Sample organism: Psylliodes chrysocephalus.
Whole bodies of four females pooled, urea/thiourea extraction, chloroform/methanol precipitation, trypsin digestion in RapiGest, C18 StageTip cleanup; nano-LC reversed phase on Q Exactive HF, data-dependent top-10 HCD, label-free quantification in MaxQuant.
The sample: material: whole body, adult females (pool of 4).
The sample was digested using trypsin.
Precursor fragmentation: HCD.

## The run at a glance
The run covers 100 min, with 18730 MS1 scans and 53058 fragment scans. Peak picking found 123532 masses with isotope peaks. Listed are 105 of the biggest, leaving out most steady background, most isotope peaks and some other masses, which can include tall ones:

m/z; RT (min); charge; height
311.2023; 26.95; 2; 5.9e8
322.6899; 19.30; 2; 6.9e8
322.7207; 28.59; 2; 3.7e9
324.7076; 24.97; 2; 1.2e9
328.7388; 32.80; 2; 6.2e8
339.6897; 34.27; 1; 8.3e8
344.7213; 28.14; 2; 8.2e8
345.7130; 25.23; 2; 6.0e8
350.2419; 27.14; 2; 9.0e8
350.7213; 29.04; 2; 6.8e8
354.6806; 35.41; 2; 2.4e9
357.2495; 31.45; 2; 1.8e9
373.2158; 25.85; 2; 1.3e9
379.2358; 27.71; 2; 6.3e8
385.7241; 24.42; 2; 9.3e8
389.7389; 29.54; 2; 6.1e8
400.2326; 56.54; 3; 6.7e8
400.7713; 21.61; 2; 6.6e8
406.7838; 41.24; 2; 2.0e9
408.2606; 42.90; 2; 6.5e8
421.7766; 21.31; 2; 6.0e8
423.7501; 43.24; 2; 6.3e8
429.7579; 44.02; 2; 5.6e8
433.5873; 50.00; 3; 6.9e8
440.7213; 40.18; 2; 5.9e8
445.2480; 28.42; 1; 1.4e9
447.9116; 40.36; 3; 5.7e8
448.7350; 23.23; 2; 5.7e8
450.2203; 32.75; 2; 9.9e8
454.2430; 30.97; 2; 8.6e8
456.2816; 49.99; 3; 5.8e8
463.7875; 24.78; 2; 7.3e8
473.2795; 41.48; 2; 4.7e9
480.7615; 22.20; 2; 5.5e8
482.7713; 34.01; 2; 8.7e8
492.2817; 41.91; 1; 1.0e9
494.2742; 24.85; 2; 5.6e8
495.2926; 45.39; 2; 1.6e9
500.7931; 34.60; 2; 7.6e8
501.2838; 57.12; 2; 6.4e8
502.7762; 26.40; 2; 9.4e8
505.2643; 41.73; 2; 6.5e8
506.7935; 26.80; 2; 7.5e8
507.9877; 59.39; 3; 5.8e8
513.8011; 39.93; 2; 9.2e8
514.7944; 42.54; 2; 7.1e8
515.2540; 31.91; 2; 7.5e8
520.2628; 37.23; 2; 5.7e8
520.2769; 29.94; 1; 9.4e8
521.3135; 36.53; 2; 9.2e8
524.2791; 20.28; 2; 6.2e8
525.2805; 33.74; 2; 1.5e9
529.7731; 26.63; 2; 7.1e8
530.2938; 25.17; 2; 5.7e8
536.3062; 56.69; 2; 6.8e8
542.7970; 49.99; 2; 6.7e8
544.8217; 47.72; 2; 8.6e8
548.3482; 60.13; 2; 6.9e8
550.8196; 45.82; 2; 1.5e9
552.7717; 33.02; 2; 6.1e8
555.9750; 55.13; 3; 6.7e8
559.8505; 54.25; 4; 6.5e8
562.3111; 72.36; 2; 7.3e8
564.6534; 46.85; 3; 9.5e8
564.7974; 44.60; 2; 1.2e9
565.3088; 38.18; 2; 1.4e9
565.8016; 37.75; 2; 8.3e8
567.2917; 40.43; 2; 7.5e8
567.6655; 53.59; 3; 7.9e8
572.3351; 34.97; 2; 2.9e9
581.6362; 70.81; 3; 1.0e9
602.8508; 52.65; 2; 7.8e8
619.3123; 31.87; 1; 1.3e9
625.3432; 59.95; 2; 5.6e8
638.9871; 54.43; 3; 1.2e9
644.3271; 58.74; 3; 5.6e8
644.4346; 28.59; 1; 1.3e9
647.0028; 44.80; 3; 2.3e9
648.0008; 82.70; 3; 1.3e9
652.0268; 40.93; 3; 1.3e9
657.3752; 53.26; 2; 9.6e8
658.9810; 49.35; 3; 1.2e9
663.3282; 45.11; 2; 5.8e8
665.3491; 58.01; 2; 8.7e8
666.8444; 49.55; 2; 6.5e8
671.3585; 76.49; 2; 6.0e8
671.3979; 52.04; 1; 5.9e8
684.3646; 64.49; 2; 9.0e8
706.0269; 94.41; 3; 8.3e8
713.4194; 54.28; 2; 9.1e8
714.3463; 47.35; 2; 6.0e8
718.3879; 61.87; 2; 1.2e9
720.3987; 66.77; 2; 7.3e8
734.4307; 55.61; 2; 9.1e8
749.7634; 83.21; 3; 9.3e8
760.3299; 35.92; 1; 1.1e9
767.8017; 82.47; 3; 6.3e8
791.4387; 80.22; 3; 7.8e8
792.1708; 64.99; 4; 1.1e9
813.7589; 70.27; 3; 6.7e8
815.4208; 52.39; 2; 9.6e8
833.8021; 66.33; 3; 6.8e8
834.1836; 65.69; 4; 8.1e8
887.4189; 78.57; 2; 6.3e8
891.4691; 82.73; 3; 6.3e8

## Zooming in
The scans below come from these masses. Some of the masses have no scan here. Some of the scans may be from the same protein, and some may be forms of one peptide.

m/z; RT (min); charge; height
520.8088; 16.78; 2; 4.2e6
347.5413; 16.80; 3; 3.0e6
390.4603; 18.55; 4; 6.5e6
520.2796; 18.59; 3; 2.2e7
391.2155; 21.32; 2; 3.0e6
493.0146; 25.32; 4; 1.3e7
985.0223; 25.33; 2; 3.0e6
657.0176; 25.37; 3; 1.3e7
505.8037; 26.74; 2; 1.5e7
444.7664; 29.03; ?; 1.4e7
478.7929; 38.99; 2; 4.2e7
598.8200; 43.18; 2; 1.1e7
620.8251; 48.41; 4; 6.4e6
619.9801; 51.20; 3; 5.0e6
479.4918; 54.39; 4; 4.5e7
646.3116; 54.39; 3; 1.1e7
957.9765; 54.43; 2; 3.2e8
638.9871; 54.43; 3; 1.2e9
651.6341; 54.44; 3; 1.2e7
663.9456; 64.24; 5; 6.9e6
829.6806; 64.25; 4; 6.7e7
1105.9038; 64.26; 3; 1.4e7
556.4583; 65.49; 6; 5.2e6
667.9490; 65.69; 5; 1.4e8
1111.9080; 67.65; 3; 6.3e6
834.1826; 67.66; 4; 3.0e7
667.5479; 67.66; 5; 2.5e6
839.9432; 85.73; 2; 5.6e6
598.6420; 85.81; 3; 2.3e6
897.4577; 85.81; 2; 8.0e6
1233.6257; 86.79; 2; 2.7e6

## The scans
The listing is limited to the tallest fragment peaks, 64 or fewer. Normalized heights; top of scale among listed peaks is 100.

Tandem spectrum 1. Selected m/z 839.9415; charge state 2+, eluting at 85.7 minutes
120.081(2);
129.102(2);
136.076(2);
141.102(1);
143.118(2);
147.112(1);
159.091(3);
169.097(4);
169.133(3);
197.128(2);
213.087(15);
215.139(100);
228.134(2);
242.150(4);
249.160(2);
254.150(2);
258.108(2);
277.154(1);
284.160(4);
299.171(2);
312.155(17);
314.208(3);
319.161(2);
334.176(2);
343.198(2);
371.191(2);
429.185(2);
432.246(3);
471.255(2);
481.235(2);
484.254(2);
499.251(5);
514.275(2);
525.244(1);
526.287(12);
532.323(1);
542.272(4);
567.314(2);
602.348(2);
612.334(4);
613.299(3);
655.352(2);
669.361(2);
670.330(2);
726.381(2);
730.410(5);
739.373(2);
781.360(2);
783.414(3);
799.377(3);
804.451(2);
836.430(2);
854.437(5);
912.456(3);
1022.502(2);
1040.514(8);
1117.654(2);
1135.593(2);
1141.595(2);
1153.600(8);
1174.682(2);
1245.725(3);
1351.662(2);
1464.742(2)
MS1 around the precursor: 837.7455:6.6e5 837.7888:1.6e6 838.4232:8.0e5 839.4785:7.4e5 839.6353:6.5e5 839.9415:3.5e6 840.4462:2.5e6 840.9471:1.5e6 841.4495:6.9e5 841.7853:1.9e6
Matched peaks:
215.14 y2
314.21 y3
526.29 y5
242.15 b3
371.19 b4
499.25 b6
612.33 b7
669.36 b8
726.38 b9
854.44 b10
1040.51 b11
1153.60 b12
1464.74 b15
197.13 y2-H2O
836.43 b10-H2O
1022.50 b11-H2O
1135.59 b12-H2O
343.20 a4
471.26 a6
213.09 int. PD
228.13 int. LGG
258.11 int. EGA
299.17 int. GALG
312.16 int. PDV
159.09 imm(W)
Possible identities:
1. GALEGALGGQWIPDVPV (confidence 99%)
From: Uncharacterized protein (PSYICH_LOCUS2887, A0A9P0G8D1)

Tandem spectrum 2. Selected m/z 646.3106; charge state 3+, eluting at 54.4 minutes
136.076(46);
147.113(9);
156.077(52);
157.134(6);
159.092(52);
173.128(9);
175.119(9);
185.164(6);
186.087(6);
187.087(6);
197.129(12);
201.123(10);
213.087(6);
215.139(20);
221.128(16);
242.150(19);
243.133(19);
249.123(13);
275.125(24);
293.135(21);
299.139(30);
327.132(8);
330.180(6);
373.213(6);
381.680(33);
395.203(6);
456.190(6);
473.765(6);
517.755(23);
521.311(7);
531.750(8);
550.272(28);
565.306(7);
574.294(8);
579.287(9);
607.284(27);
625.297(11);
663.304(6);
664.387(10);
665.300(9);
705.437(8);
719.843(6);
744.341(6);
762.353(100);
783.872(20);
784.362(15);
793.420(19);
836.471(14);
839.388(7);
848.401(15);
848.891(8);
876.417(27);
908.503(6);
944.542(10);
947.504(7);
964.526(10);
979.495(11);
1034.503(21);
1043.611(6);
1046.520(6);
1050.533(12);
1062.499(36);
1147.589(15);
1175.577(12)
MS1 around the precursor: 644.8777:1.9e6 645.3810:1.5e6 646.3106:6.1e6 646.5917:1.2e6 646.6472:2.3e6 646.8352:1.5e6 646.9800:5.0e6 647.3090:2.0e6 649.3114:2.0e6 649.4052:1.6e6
Matched peaks: nothing assigned
Possible identities: unidentified

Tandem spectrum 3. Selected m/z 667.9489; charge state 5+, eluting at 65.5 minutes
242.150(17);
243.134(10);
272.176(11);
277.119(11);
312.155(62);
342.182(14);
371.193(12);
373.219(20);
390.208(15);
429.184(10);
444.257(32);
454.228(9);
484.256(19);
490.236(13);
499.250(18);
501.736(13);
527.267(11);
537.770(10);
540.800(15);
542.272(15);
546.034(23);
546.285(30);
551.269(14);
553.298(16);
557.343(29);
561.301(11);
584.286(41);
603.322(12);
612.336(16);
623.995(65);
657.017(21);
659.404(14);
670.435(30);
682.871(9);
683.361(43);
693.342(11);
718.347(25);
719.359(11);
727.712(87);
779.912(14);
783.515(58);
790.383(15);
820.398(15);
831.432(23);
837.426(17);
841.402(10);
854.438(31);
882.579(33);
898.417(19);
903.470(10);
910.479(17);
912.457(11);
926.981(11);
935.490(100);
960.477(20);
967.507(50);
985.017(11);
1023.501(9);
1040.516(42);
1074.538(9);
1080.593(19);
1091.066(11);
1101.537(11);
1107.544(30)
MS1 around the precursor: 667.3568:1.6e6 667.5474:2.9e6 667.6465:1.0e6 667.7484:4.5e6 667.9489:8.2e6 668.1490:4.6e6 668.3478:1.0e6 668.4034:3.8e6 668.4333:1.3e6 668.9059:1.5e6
Matched peaks:
390.21 y4
527.27 y5
584.29 y6
683.36 y7
342.18 y7(2+)
910.48 y10
967.51 y11
484.26 y11(2+)
1080.59 y12
540.80 y12(2+)
682.87 y16(2+)
779.91 y18(2+)
837.43 y19(2+)
935.49 y21(2+)
624.00 y21(3+)
985.02 y22(2+)
657.02 y22(3+)
1091.07 y24(2+)
727.71 y24(3+)
242.15 b3
371.19 b4
499.25 b6
612.34 b7
854.44 b10
1040.52 b11
926.98 y21-NH3(2+)
1023.50 b11-NH3
243.13 int. LE
312.16 int. PDV
Possible identities:
1. GALEGALGGQWIPDVPVDGHGAGVIGGGIVGHGSAR isolated at M+2 (confidence 99%)
From: Uncharacterized protein (PSYICH_LOCUS2887, A0A9P0G8D1)

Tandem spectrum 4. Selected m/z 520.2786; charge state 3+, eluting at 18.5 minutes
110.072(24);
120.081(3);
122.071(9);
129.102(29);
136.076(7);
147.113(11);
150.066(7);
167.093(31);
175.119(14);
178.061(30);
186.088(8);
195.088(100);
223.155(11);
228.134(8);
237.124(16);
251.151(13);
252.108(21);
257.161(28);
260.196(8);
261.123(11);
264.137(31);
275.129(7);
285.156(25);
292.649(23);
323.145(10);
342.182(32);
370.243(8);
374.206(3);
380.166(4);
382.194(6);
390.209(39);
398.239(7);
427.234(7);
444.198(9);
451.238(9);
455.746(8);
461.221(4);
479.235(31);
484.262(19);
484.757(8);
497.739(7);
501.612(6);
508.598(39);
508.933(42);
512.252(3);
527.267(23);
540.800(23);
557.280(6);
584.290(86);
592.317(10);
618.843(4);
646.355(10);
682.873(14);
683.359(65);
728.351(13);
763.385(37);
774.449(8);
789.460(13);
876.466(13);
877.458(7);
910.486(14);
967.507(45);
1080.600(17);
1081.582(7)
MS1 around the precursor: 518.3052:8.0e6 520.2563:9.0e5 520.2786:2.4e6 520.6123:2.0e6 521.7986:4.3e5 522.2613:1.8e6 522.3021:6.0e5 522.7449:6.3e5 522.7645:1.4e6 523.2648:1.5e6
Matched peaks:
175.12 y1
390.21 y4
527.27 y5
264.14 y5(2+)
584.29 y6
292.65 y6(2+)
683.36 y7
342.18 y7(2+)
427.23 y9(2+)
910.49 y10
455.75 y10(2+)
967.51 y11
484.26 y11(2+)
1080.60 y12
540.80 y12(2+)
618.84 y14(2+)
682.87 y16(2+)
195.09 b2
252.11 b3
323.15 b4
380.17 b5
479.24 b6
592.32 b7
763.39 b10
382.19 b10(2+)
876.47 b11
461.22 b6-H2O
167.09 a2
451.24 a6
186.09 int. GAG
228.13 int. AGV
285.16 int. GAGV
110.07 imm(H)
Possible identities:
1. GHGAGVIGGGIVGHGSAR (confidence 99%)
From: Uncharacterized protein (PSYICH_LOCUS2887, A0A9P0G8D1)

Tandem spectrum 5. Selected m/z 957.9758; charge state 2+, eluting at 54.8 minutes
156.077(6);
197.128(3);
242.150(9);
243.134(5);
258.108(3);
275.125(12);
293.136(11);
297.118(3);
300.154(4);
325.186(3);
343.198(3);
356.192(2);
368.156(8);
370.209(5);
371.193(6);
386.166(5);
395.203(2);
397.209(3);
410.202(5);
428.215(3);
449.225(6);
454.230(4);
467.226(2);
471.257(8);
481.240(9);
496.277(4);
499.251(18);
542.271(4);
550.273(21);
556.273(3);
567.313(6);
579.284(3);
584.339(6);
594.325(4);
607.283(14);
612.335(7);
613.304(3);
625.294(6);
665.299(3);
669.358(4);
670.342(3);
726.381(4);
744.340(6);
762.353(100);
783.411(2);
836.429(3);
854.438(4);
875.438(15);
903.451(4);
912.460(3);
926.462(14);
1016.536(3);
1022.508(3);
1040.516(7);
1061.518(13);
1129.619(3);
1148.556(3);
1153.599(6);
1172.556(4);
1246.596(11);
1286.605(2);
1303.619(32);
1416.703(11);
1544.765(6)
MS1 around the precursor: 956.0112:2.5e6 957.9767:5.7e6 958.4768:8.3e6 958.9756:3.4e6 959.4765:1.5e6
Matched peaks:
156.08 y1
293.14 y2
449.23 y4
550.27 y5
665.30 y6
762.35 y7
875.44 y8
1061.52 y9
1246.60 y11
1303.62 y12
1416.70 y13
1544.77 y15
242.15 b3
371.19 b4
428.22 b5
499.25 b6
612.34 b7
669.36 b8
726.38 b9
854.44 b10
1040.52 b11
1153.60 b12
275.13 y2-H2O
744.34 y7-H2O
1172.56 y10-NH3
410.20 b5-H2O
481.24 b6-H2O
594.33 b7-H2O
836.43 b10-H2O
1022.51 b11-H2O
343.20 a4
471.26 a6
584.34 a7
243.13 int. LE
258.11 int. EGA
300.15 int. LEG
356.19 int. LGGQ
395.20 int. TGVH
607.28 int. PDTGVH
Possible identities:
1. GALEGALGGQWIPDTGVHH (confidence 99%)
From: Uncharacterized protein (PSYICH_LOCUS2887, A0A9P0G8D1)

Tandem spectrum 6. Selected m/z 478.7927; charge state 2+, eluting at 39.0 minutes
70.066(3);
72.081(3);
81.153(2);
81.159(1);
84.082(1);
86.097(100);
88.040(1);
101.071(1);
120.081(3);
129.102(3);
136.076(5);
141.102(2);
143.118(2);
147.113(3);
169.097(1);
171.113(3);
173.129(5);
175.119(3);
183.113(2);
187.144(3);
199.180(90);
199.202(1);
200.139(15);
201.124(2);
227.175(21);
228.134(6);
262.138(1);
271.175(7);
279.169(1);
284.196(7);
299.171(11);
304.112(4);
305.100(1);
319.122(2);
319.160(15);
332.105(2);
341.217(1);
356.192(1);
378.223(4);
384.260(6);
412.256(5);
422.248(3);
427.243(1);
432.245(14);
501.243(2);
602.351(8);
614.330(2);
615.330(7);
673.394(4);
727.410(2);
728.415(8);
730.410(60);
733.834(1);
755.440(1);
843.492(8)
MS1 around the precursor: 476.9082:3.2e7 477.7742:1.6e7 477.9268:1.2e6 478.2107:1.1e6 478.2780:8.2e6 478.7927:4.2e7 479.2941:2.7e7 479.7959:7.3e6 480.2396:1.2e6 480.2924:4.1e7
Matched peaks:
147.11 y1
262.14 y2
319.16 y3
432.25 y4
602.35 y6
730.41 y8
843.49 y9
422.25 y9(2+)
227.18 b2
284.20 b3
412.26 b5
129.10 y1-H2O
199.18 a2
384.26 a5
143.12 int. LG-CO
171.11 int. LG
299.17 int. LGAG
341.22 int. GIIG
84.08 imm(K-NH3)
86.10 imm(L/I)
88.04 imm(D)
Possible identities:
1. LLGAGIIGDK (confidence 99%)
From: Uncharacterized protein (PSYICH_LOCUS2887, A0A9P0G8D1)

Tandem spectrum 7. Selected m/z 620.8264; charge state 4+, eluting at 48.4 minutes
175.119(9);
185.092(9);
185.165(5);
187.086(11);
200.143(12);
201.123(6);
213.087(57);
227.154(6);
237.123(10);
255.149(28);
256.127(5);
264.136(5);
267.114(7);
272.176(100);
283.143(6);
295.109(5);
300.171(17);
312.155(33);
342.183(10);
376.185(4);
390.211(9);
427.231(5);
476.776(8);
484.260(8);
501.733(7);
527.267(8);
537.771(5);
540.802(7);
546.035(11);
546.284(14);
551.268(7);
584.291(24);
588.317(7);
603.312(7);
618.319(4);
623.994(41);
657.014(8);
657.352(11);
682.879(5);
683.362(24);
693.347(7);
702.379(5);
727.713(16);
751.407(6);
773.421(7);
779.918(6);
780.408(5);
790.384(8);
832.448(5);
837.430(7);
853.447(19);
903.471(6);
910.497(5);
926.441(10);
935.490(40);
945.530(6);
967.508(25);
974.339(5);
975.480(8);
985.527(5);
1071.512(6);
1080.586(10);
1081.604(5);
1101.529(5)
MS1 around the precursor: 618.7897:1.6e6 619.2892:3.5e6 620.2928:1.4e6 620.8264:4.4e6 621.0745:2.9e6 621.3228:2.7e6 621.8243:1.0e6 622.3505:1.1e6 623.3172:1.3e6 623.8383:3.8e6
Relative to scan 4, this peptide measures about 921.46 Da heavier. The peaks in common include scan 4's y7(2+), y9(2+), y10, y11, y11(2+), y12, y12(2+) and y16(2+).
Matched peaks:
175.12 y1
390.21 y4
527.27 y5
264.14 y5(2+)
584.29 y6
683.36 y7
342.18 y7(2+)
853.45 y9
427.23 y9(2+)
910.50 y10
967.51 y11
484.26 y11(2+)
1080.59 y12
540.80 y12(2+)
682.88 y16(2+)
751.41 y17(2+)
779.92 y18(2+)
837.43 y19(2+)
935.49 y21(2+)
623.99 y21(3+)
657.01 y22(3+)
727.71 y24(3+)
546.04 y24(4+)
300.17 b2
272.18 a2
185.09 int. PD-CO
213.09 int. PD
312.16 int. PDV
546.28 y24(4+) M+1
657.35 y22(3+) M+1
Possible identities:
1. WIPDVPVDGHGAGVIGGGIVGHGSAR (confidence 99%)
From: Uncharacterized protein (PSYICH_LOCUS2887, A0A9P0G8D1)

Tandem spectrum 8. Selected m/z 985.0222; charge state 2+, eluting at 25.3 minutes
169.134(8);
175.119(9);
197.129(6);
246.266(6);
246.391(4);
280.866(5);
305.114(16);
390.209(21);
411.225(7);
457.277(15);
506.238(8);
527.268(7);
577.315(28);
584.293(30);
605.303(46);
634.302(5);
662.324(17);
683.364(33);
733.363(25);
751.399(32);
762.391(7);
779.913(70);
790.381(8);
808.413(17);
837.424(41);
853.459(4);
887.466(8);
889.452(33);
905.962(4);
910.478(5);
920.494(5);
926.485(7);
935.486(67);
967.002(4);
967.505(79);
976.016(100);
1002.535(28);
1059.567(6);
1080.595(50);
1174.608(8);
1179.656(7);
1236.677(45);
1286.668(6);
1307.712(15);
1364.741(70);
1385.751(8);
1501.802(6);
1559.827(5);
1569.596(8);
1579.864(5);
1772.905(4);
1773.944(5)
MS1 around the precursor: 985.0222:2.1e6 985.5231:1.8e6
Against scan 4, this peptide measures about 410.22 Da heavier. The peaks in common include that scan's y1, y4, y5, y6, y7, y10, y11 and y12. Shifted by that mass: scan 4's b2 to 605.30 (b6 here), b3 to 662.32 (b7 here), b4 to 733.36 (b8 here), b5 to 790.38 (b9 here), b6 to 889.45 (b10 here).
Matched peaks:
175.12 y1
390.21 y4
527.27 y5
584.29 y6
683.36 y7
853.46 y9
910.48 y10
967.51 y11
1080.60 y12
1179.66 y13
1236.68 y14
1307.71 y15
1364.74 y16
1501.80 y17
751.40 y17(2+)
779.91 y18(2+)
837.42 y19(2+)
1772.91 y20
935.49 y21(2+)
197.13 b2
411.23 b4
605.30 b6
662.32 b7
733.36 b8
790.38 b9
889.45 b10
1002.54 b11
1059.57 b12
1286.67 b15
1385.75 b16
926.49 y21-H2O(2+)
169.13 a2
762.39 a9
976.02 p-H2O(2+)
506.24 int. PVDGH
Possible identities:
1. VPVDGHGAGVIGGGIVGHGSAR (confidence 99%)
From: Uncharacterized protein (PSYICH_LOCUS2887, A0A9P0G8D1)

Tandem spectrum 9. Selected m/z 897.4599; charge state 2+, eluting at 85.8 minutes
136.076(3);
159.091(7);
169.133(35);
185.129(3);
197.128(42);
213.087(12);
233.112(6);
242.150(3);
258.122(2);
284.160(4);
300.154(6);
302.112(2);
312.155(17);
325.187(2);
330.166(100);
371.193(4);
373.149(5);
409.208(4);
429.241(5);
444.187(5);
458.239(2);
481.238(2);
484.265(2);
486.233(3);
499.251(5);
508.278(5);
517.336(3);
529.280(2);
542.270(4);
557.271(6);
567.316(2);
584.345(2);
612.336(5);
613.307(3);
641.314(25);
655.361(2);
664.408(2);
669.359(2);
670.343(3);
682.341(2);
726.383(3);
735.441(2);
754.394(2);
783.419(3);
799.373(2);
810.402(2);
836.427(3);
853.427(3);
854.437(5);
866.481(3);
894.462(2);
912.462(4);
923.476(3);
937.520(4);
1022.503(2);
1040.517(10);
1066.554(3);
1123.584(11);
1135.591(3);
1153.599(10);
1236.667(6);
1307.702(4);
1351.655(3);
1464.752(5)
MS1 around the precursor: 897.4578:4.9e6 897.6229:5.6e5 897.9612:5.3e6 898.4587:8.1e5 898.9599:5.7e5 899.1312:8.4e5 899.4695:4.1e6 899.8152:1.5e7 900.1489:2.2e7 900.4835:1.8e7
Against scan 1, this peptide measures about 115.04 Da heavier. The peaks in common include scan 1's b6, b7, b8, b9, b10, b11, b12 and b15. Shifted by that mass: that scan's y3 to 429.24 (y4 here), y5 to 641.31 (y6 here).
Matched peaks:
233.11 y2
330.17 y3
429.24 y4
641.31 y6
754.39 y7
242.15 b3
371.19 b4
499.25 b6
612.34 b7
669.36 b8
726.38 b9
854.44 b10
1040.52 b11
1153.60 b12
1464.75 b15
312.16 y3-H2O
481.24 b6-H2O
836.43 b10-H2O
1022.50 b11-H2O
1135.59 b12-H2O
169.13 int. VP-CO
185.13 int. AL
197.13 int. VP
213.09 int. PD
300.15 int. LEG
409.21 int. PDVP
508.28 int. PDVPV
159.09 imm(W)
Possible identities:
1. GALEGALGGQWIPDVPVD (confidence 99%)
From: Uncharacterized protein (PSYICH_LOCUS2887, A0A9P0G8D1)

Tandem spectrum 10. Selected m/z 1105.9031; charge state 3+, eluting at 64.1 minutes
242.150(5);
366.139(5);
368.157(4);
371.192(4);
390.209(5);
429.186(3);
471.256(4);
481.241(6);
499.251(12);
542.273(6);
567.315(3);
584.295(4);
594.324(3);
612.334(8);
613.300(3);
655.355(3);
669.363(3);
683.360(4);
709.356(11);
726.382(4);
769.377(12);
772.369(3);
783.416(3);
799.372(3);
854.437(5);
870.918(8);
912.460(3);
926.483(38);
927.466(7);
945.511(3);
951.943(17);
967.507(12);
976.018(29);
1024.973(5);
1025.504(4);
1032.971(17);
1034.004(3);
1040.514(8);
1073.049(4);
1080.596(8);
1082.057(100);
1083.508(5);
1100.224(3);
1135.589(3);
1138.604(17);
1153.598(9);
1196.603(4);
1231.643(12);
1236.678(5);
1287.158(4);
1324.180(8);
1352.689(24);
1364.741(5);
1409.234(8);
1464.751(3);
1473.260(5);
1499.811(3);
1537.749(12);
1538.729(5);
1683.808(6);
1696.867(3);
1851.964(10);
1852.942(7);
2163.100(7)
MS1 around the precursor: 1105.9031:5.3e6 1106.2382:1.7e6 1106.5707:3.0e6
Against scan 7, the neutral mass is about 835.41 Da heavier. The peaks in common include scan 7's y4, y6, y7, y11 and y12.
Matched peaks:
390.21 y4
584.30 y6
683.36 y7
967.51 y11
1080.60 y12
1236.68 y14
1364.74 y16
1851.96 y21
926.48 y21(2+)
976.02 y22(2+)
2163.10 y24
1082.06 y24(2+)
1138.60 y25(2+)
1231.64 y26(2+)
1324.18 y28(2+)
1352.69 y29(2+)
1409.23 y30(2+)
1473.26 y32(2+)
242.15 b3
371.19 b4
499.25 b6
612.33 b7
669.36 b8
726.38 b9
854.44 b10
1040.51 b11
1153.60 b12
1464.75 b15
1073.05 y24-H2O(2+)
1287.16 y27-NH3(2+)
481.24 b6-H2O
594.32 b7-H2O
1135.59 b12-H2O
471.26 a6
1100.22 p-NH3(3+)
429.19 int. GGQW
Possible identities:
1. GALEGALGGQWIPDVPVD(-18.01)GHGAGVIGGGIVGHGSAR (confidence 85%)
From: Uncharacterized protein (PSYICH_LOCUS2887, A0A9P0G8D1)

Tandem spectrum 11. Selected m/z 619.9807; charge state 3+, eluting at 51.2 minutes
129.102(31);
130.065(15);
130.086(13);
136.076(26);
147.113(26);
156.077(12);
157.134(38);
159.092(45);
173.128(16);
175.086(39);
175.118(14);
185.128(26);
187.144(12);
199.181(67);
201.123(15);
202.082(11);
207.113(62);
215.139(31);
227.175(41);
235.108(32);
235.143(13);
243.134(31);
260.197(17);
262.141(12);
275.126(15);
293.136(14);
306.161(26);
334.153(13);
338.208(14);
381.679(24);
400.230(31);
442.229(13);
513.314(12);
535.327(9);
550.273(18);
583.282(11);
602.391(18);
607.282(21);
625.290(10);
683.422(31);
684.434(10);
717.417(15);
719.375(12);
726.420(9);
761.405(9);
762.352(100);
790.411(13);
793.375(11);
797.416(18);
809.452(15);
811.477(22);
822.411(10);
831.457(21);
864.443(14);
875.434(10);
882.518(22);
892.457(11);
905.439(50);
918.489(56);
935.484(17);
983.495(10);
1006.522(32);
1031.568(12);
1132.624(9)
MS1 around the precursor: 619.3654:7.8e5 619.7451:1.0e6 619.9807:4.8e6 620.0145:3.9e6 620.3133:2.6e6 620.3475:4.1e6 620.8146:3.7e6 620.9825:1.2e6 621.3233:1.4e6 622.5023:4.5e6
Compared with scan 5, the neutral mass is about 57.02 Da lighter. Recurring here: scan 5's y1, y2, y5, y7 and y8. Moved by the same mass: scan 5's b3 to 185.13 (b2 here), b6 to 442.23 (b5 here), b10 to 797.42 (b9 here), b11 to 983.50 (b10 here).
Matched peaks:
156.08 y1
293.14 y2
550.27 y5
762.35 y7
381.68 y7(2+)
875.43 y8
185.13 b2
442.23 b5
797.42 b9
983.50 b10
275.13 y2-H2O
157.13 a2
607.28 int. PDTGVH
159.09 imm(W)
Possible identities:
1. ALEGALGGQWIPDTGVHH (confidence 90%)
From: Uncharacterized protein (PSYICH_LOCUS2887, A0A9P0G8D1)

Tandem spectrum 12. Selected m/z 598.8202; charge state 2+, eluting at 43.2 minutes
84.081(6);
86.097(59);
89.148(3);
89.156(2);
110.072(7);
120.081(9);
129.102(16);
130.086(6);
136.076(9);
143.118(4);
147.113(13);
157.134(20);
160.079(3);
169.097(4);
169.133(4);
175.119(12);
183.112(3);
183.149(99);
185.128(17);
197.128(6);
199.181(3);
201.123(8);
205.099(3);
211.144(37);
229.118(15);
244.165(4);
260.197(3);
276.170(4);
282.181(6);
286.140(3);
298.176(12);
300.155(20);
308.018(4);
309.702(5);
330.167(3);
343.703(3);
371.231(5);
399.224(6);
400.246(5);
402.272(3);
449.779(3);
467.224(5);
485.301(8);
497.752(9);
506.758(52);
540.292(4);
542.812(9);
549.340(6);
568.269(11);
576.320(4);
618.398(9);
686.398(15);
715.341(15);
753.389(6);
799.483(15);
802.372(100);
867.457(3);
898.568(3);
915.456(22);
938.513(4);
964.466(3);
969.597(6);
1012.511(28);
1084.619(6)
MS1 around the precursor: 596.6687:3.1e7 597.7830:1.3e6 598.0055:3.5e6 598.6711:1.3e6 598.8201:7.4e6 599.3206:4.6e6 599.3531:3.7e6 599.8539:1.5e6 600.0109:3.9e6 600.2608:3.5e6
Matched peaks:
175.12 y1
467.22 y3
568.27 y4
715.34 y5
802.37 y6
915.46 y7
1012.51 y8
506.76 y8(2+)
185.13 b2
282.18 b3
497.75 y8-H2O(2+)
157.13 a2
169.10 int. AP
183.11 int. IS-H2O
183.15 int. PI-CO
201.12 int. IS
211.14 int. PI
298.18 int. PIS
86.10 imm(L/I)
120.08 imm(F)
136.08 imm(Y)
Possible identities:
1. IAPISFTYER (confidence 99%)
From: Carboxylic ester hydrolase (PSYICH_LOCUS8580, A0A9P0CX68)
Further peaks fit a co-eluting peptide: IDAVIHFAALK, charge 2, m/z 599.35; its peaks: y1 147.11, b2 229.12, y2 260.20, b3 300.16, b4 399.22, y4 402.27, y5 549.34, y6 686.40, y7 799.48, b9 938.51, y10 1084.62

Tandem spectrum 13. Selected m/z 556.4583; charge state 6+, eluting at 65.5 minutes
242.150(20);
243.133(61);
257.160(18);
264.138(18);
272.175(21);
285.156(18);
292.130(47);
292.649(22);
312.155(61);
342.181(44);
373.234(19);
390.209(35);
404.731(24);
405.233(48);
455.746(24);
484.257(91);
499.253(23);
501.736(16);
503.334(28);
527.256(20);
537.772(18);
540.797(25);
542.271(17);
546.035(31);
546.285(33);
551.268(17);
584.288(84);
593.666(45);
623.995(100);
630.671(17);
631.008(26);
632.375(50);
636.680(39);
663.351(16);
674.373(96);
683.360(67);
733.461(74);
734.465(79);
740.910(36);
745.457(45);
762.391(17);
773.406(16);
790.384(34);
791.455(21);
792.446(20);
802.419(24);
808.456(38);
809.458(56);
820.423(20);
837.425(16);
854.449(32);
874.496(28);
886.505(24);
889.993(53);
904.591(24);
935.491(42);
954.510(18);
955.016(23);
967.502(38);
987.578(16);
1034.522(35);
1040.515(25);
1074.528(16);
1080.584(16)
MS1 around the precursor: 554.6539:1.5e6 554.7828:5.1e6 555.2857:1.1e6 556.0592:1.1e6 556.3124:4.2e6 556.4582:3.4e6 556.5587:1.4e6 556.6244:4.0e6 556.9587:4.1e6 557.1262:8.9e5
Compared with scan 10, the neutral mass is about 18.02 Da heavier. The peaks in common include scan 10's b3, b6, b11, y4, y6, y7, y11 and y12. Moved by the same mass, divided by the ion's charge: that scan's y21(2+) to 935.49.
Matched peaks:
390.21 y4
264.14 y5(2+)
584.29 y6
292.65 y6(2+)
683.36 y7
342.18 y7(2+)
285.16 y9(3+)
455.75 y10(2+)
967.50 y11
484.26 y11(2+)
1080.58 y12
540.80 y12(2+)
837.43 y19(2+)
935.49 y21(2+)
624.00 y21(3+)
242.15 b3
499.25 b6
1040.52 b11
312.16 int. PDV
Possible identities:
1. GALEGALGGQWIPDVPVDGHGAGVIGGGIVGHGSAR (confidence 90%)
From: Uncharacterized protein (PSYICH_LOCUS2887, A0A9P0G8D1)

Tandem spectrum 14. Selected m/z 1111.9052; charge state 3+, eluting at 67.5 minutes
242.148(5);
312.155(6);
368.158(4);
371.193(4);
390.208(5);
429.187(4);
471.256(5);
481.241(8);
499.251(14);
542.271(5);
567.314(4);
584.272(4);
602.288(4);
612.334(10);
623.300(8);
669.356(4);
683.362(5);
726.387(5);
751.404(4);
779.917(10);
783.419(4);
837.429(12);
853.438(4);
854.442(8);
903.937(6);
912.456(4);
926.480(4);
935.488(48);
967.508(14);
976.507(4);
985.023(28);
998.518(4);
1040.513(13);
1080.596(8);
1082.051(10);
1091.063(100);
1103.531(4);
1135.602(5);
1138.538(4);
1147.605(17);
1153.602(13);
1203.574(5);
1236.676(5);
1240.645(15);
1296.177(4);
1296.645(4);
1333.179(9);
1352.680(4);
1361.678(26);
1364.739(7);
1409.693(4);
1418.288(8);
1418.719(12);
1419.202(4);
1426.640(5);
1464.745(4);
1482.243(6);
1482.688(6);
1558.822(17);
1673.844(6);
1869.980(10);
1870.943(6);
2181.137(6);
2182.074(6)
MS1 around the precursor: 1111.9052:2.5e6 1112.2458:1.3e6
Same neutral mass as scan 13, in a different charge state, but 2 min later. The peaks in common include that scan's b6, b11, y4, y7, y11, y12, y19(2+) and y21(2+).
Matched peaks:
390.21 y4
683.36 y7
967.51 y11
1080.60 y12
1236.68 y14
1364.74 y16
751.40 y17(2+)
1558.82 y18
779.92 y18(2+)
1673.84 y19
837.43 y19(2+)
1869.98 y21
935.49 y21(2+)
985.02 y22(2+)
2181.14 y24
1091.06 y24(2+)
1147.61 y25(2+)
1240.65 y26(2+)
1333.18 y28(2+)
1361.68 y29(2+)
1482.24 y32(2+)
242.15 b3
371.19 b4
499.25 b6
612.33 b7
669.36 b8
726.39 b9
854.44 b10
1040.51 b11
1153.60 b12
1464.75 b15
926.48 y21-H2O(2+)
976.51 y22-NH3(2+)
1082.05 y24-H2O(2+)
1296.18 y27-NH3(2+)
1352.68 y29-H2O(2+)
481.24 b6-H2O
1135.60 b12-H2O
471.26 a6
312.16 int. PDV
429.19 int. GGQW
623.30 int. PDVPVD
Possible identities:
1. GALEGALGGQWIPDVPVDGHGAGVIGGGIVGHGSAR (confidence 99%)
From: Uncharacterized protein (PSYICH_LOCUS2887, A0A9P0G8D1)

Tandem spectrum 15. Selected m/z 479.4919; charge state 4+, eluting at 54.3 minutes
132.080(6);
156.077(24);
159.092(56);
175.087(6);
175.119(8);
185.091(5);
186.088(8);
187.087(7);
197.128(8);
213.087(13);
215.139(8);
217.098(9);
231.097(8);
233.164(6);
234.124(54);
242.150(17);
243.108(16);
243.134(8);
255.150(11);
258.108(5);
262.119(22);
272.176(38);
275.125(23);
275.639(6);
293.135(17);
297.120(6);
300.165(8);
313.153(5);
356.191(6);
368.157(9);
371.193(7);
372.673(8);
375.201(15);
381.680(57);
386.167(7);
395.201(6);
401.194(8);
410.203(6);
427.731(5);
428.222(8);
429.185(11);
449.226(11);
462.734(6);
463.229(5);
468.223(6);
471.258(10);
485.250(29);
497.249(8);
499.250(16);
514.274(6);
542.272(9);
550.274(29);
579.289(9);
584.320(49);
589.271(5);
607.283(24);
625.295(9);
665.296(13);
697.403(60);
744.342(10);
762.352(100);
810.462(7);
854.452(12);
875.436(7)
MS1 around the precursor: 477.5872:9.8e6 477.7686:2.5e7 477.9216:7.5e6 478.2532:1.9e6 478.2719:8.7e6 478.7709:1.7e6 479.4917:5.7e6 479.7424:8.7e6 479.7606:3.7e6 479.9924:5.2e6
The same neutral mass as scan 5, at another charge. Recurring here: that scan's b6, y1, y2, y4, y5, y6, y7 and y8.
Matched peaks:
156.08 y1
293.14 y2
449.23 y4
550.27 y5
275.64 y5(2+)
665.30 y6
762.35 y7
381.68 y7(2+)
875.44 y8
242.15 b3
371.19 b4
499.25 b6
275.13 y2-H2O
744.34 y7-H2O
372.67 y7-H2O(2+)
410.20 b5-H2O
471.26 a6
185.09 int. PD-CO
186.09 int. GQ
213.09 int. PD
215.14 int. LE-CO
243.11 int. GGQ
243.13 int. LE
258.11 int. EGA
356.19 int. LGGQ
395.20 int. TGVH
429.19 int. GGQW
485.25 int. GQWI
607.28 int. PDTGVH
159.09 imm(W)
Possible identities:
1. GALEGALGGQWIPDTGVHH (confidence 99%)
From: Uncharacterized protein (PSYICH_LOCUS2887, A0A9P0G8D1)

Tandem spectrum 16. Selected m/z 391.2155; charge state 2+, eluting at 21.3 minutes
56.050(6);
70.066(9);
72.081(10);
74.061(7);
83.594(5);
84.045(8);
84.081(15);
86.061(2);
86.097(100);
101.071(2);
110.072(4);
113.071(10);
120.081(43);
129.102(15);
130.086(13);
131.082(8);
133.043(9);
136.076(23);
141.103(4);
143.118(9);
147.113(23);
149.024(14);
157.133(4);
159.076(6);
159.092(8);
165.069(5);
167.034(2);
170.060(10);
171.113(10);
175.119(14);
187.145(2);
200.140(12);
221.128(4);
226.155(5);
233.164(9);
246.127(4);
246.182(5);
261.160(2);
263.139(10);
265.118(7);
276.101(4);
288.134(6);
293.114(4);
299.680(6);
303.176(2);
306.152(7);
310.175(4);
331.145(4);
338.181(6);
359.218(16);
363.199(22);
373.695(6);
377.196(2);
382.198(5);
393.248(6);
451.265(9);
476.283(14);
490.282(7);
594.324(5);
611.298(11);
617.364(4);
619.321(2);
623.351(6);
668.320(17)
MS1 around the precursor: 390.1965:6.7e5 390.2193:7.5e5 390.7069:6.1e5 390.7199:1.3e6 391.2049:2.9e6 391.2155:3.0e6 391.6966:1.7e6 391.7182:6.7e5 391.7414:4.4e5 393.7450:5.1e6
Matched peaks:
175.12 y1
363.20 y3
476.28 y4
623.35 y5
159.08 b2
303.18 y5-H2O(2+)
288.13 b3-H2O
131.08 a2
74.06 imm(T)
86.10 imm(L/I)
120.08 imm(F)
Possible identities:
1. GTFLTSR (confidence 55%)
From: Carboxylic ester hydrolase (PSYICH_LOCUS8580, A0A9P0CX68), if the peptide is right

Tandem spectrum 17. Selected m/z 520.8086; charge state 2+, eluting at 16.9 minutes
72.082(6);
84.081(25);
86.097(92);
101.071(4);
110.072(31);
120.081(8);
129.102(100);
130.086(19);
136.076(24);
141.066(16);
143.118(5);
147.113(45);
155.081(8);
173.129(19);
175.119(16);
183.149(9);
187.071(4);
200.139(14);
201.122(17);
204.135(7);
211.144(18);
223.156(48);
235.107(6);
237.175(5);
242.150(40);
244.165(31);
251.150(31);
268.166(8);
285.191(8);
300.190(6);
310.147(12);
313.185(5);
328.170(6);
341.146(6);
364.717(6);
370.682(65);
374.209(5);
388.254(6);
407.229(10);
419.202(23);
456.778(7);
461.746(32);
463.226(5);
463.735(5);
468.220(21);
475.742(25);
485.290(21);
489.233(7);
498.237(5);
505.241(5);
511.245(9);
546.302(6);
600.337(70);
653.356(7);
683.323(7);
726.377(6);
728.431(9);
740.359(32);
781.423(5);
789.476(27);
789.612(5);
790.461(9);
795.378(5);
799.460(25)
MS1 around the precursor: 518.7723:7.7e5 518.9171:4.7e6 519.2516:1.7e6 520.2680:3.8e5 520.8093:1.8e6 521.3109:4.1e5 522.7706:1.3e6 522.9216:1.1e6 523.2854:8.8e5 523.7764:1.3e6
Matched peaks:
147.11 y1
388.25 y3
600.34 y5
728.43 y6
364.72 y6(2+)
799.46 y7
456.78 y8(2+)
485.29 y9(2+)
242.15 b3
313.19 b4
653.36 b7
781.42 b8
129.10 y1-H2O
130.09 y1-NH3
101.07 a2
285.19 a4
341.15 int. PDQ
84.08 imm(K-NH3)
86.10 imm(L/I)
Possible identities:
1. AGLAKPDQLK (confidence 99%)
From: Eukaryotic translation initiation factor eIF1 (PSYICH_LOCUS6184, A0A9P0CSK4)

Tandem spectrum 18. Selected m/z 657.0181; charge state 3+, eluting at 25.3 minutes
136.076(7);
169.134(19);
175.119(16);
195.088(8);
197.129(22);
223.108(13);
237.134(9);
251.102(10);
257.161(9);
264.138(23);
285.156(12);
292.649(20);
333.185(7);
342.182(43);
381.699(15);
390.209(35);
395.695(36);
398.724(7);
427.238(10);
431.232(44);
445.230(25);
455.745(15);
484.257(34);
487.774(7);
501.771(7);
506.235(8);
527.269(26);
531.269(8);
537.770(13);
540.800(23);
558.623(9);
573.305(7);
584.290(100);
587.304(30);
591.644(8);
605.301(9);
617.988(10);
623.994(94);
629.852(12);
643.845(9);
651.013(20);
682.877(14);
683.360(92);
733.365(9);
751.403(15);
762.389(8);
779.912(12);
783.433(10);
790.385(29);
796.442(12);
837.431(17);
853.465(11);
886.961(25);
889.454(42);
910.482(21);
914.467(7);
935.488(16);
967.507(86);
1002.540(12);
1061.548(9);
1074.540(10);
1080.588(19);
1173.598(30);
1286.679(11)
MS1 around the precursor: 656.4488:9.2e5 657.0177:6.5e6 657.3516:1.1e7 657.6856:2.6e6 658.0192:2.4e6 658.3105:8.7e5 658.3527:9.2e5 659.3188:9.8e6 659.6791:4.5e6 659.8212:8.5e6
Same neutral mass as scan 8, in a different charge state and at about the same time. Recurring here: scan 8's y9, y10, y11, y12, y17(2+), y18(2+), y19(2+) and y21(2+).
Matched peaks:
175.12 y1
333.19 y3
390.21 y4
527.27 y5
264.14 y5(2+)
584.29 y6
292.65 y6(2+)
683.36 y7
342.18 y7(2+)
796.44 y8
398.72 y8(2+)
853.47 y9
427.24 y9(2+)
910.48 y10
455.75 y10(2+)
967.51 y11
484.26 y11(2+)
1080.59 y12
540.80 y12(2+)
682.88 y16(2+)
751.40 y17(2+)
779.91 y18(2+)
837.43 y19(2+)
558.62 y19(3+)
886.96 y20(2+)
591.64 y20(3+)
935.49 y21(2+)
623.99 y21(3+)
197.13 b2
605.30 b6
733.37 b8
790.39 b9
395.70 b9(2+)
889.45 b10
445.23 b10(2+)
1002.54 b11
501.77 b11(2+)
1173.60 b14
587.30 b14(2+)
1286.68 b15
643.85 b15(2+)
169.13 a2
762.39 a9
651.01 p-H2O(3+)
195.09 int. GH
285.16 int. GAGV
506.24 int. PVDGH
Possible identities:
1. VPVDGHGAGVIGGGIVGHGSAR (confidence 99%)
From: Uncharacterized protein (PSYICH_LOCUS2887, A0A9P0G8D1)

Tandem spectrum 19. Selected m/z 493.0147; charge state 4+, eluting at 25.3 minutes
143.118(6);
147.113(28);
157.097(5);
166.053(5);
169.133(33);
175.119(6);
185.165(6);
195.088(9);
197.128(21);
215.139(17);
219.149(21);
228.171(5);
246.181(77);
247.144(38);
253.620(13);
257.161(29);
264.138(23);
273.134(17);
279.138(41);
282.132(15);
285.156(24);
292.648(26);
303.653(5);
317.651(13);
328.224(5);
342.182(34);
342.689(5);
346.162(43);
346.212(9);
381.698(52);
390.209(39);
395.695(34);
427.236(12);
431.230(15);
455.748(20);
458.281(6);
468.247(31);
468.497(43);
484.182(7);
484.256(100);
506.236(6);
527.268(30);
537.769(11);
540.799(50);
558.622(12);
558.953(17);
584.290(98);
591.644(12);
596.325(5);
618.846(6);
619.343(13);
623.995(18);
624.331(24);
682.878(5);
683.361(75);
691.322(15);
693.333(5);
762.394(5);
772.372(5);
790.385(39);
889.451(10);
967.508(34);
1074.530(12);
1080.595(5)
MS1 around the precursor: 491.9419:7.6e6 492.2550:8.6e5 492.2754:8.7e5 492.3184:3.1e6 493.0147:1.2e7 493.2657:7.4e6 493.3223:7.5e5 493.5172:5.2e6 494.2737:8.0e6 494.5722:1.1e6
The same neutral mass as scan 8, at another charge and at about the same time. Recurring here: that scan's b10, y1, y4, y5, y6, y7, y11 and y12.
Matched peaks:
175.12 y1
390.21 y4
527.27 y5
264.14 y5(2+)
584.29 y6
292.65 y6(2+)
683.36 y7
342.18 y7(2+)
427.24 y9(2+)
455.75 y10(2+)
967.51 y11
484.26 y11(2+)
1080.60 y12
540.80 y12(2+)
618.85 y14(2+)
682.88 y16(2+)
558.62 y19(3+)
591.64 y20(3+)
624.00 y21(3+)
197.13 b2
468.25 b5
790.39 b9
395.70 b9(2+)
889.45 b10
772.37 b9-H2O
169.13 a2
762.39 a9
157.10 int. GV
195.09 int. GH
285.16 int. GAGV
506.24 int. PVDGH
558.95 y19(3+) M+1
624.33 y21(3+) M+1
Possible identities:
1. VPVDGHGAGVIGGGIVGHGSAR (confidence 99%)
From: Uncharacterized protein (PSYICH_LOCUS2887, A0A9P0G8D1)

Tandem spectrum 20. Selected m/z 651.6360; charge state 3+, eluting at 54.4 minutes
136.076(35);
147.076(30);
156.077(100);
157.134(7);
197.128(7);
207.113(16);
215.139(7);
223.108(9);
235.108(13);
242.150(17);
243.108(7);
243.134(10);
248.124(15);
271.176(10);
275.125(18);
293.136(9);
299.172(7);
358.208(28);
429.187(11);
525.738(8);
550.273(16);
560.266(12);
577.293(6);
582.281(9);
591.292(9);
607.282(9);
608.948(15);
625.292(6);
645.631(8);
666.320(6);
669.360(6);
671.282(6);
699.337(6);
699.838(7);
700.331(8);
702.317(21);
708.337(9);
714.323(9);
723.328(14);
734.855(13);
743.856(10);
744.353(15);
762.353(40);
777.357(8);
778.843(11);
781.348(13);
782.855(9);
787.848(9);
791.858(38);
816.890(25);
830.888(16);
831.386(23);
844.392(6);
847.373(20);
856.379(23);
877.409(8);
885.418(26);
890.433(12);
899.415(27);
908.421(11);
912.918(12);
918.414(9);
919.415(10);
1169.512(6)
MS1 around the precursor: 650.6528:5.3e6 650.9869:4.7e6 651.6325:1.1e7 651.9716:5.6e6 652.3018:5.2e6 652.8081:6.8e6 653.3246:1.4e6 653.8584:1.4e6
Matched peaks:
156.08 y1
293.14 y2
550.27 y5
671.28 y12(2+)
791.86 y15(2+)
856.38 y16(2+)
912.92 y17(2+)
608.95 y17(3+)
242.15 b3
669.36 b8
899.42 b18(2+)
275.13 y2-H2O
782.86 y15-H2O(2+)
847.37 y16-H2O(2+)
645.63 p-H2O(3+)
243.11 int. GGQ
299.17 int. GALG
429.19 int. GGQW
Possible identities:
1. GALEGALGGQWIPDTGVHH with a calcium ion in place of two protons (+37.947 Da) (unlocalised) (confidence 40%)
From: Uncharacterized protein (PSYICH_LOCUS2887, A0A9P0G8D1), if the peptide is right

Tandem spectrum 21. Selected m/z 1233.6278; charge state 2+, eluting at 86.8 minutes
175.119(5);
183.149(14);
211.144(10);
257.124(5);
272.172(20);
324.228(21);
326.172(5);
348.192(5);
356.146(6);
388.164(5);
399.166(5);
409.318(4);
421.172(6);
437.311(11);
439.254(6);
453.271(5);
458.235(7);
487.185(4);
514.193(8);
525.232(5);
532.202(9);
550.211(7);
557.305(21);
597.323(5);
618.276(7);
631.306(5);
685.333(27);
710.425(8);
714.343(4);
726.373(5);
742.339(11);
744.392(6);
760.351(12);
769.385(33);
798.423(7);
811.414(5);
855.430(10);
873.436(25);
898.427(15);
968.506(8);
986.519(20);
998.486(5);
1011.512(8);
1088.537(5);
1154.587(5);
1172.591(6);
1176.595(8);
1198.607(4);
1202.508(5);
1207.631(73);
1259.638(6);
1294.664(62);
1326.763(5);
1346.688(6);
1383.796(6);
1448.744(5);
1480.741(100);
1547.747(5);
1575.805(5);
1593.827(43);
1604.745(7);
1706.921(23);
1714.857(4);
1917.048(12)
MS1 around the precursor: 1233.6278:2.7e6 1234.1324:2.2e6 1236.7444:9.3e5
Matched peaks:
175.12 y1
272.17 y2
458.24 y4
557.31 y5
769.39 y7
898.43 y8
1011.51 y9
1207.63 y11
1294.66 y12
1480.74 y13
1593.83 y14
1706.92 y15
1917.05 y17
550.21 b5
760.35 b7
873.44 b8
986.52 b9
1172.59 b10
1259.64 b11
1575.81 y14-H2O
532.20 b5-H2O
742.34 b7-H2O
855.43 b8-H2O
968.51 b9-H2O
1154.59 b10-H2O
183.15 int. PI-CO
211.14 int. PI
324.23 int. PIL
326.17 int. DPI
421.17 int. FGTD
437.31 int. PILI
439.25 int. DPIL
710.43 int. PILIWS
Possible identities:
1. EFGTDPILIWSPVIEPDVGEPR (confidence 99%)
From: Carboxylic ester hydrolase (PSYICH_LOCUS8580, A0A9P0CX68)

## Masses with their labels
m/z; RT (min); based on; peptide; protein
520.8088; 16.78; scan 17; AGLAKPDQLK; Eukaryotic translation initiation factor eIF1 (A0A9P0CSK4)
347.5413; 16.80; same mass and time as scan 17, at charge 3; AGLAKPDQLK; Eukaryotic translation initiation factor eIF1 (A0A9P0CSK4)
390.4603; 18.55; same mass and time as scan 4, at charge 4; GHGAGVIGGGIVGHGSAR; Uncharacterized protein (A0A9P0G8D1)
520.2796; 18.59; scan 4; GHGAGVIGGGIVGHGSAR; Uncharacterized protein (A0A9P0G8D1)
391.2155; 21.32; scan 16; GTFLTSR (uncertain); Carboxylic ester hydrolase (A0A9P0CX68), if the peptide is right
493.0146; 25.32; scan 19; VPVDGHGAGVIGGGIVGHGSAR; Uncharacterized protein (A0A9P0G8D1)
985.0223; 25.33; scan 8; VPVDGHGAGVIGGGIVGHGSAR; Uncharacterized protein (A0A9P0G8D1)
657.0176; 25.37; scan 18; VPVDGHGAGVIGGGIVGHGSAR; Uncharacterized protein (A0A9P0G8D1)
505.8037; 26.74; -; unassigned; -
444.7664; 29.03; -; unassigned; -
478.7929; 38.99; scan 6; LLGAGIIGDK; Uncharacterized protein (A0A9P0G8D1)
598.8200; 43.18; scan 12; IAPISFTYER; Carboxylic ester hydrolase (A0A9P0CX68)
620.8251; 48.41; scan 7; WIPDVPVDGHGAGVIGGGIVGHGSAR; Uncharacterized protein (A0A9P0G8D1)
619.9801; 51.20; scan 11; ALEGALGGQWIPDTGVHH; Uncharacterized protein (A0A9P0G8D1)
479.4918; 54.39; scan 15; GALEGALGGQWIPDTGVHH; Uncharacterized protein (A0A9P0G8D1)
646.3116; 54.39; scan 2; unassigned; -
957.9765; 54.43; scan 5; GALEGALGGQWIPDTGVHH; Uncharacterized protein (A0A9P0G8D1)
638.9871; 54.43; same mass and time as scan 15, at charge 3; GALEGALGGQWIPDTGVHH; Uncharacterized protein (A0A9P0G8D1)
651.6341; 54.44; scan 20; GALEGALGGQWIPDTGVHH and a calcium ion in place of two protons (+37.947 Da), position not fixed by the fragments (only a guess); Uncharacterized protein (A0A9P0G8D1), if the peptide is right
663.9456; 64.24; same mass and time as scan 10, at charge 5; GALEGALGGQWIPDVPVD(-18.01)GHGAGVIGGGIVGHGSAR; Uncharacterized protein (A0A9P0G8D1)
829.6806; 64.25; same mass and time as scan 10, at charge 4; GALEGALGGQWIPDVPVD(-18.01)GHGAGVIGGGIVGHGSAR; Uncharacterized protein (A0A9P0G8D1)
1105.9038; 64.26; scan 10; GALEGALGGQWIPDVPVD(-18.01)GHGAGVIGGGIVGHGSAR; Uncharacterized protein (A0A9P0G8D1)
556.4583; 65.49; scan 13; GALEGALGGQWIPDVPVDGHGAGVIGGGIVGHGSAR; Uncharacterized protein (A0A9P0G8D1)
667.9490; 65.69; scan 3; GALEGALGGQWIPDVPVDGHGAGVIGGGIVGHGSAR isolated at M+2; Uncharacterized protein (A0A9P0G8D1)
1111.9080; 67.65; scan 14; GALEGALGGQWIPDVPVDGHGAGVIGGGIVGHGSAR; Uncharacterized protein (A0A9P0G8D1)
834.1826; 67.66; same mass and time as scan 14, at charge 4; GALEGALGGQWIPDVPVDGHGAGVIGGGIVGHGSAR; Uncharacterized protein (A0A9P0G8D1)
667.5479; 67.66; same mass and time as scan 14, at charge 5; GALEGALGGQWIPDVPVDGHGAGVIGGGIVGHGSAR; Uncharacterized protein (A0A9P0G8D1)
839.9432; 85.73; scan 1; GALEGALGGQWIPDVPV; Uncharacterized protein (A0A9P0G8D1)
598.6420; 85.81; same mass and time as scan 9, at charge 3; GALEGALGGQWIPDVPVD; Uncharacterized protein (A0A9P0G8D1)
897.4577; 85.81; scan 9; GALEGALGGQWIPDVPVD; Uncharacterized protein (A0A9P0G8D1)
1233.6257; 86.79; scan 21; EFGTDPILIWSPVIEPDVGEPR; Carboxylic ester hydrolase (A0A9P0CX68)

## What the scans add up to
- Scans 1, 3, 4, 5, 6, 7, 8, 9, 10, 11, 13, 14, 15, 18 and 19: 9 peptides of Uncharacterized protein (PSYICH_LOCUS2887, A0A9P0G8D1). These scans cover residues 21-66 and 155-173 of its 173 residues. Scan 20 may belong here too.
- Scans 12 and 21: 2 peptides of Carboxylic ester hydrolase (PSYICH_LOCUS8580, A0A9P0CX68). These scans cover residues 288-309 and 362-371 of its 562 residues. Scan 16 may belong here too.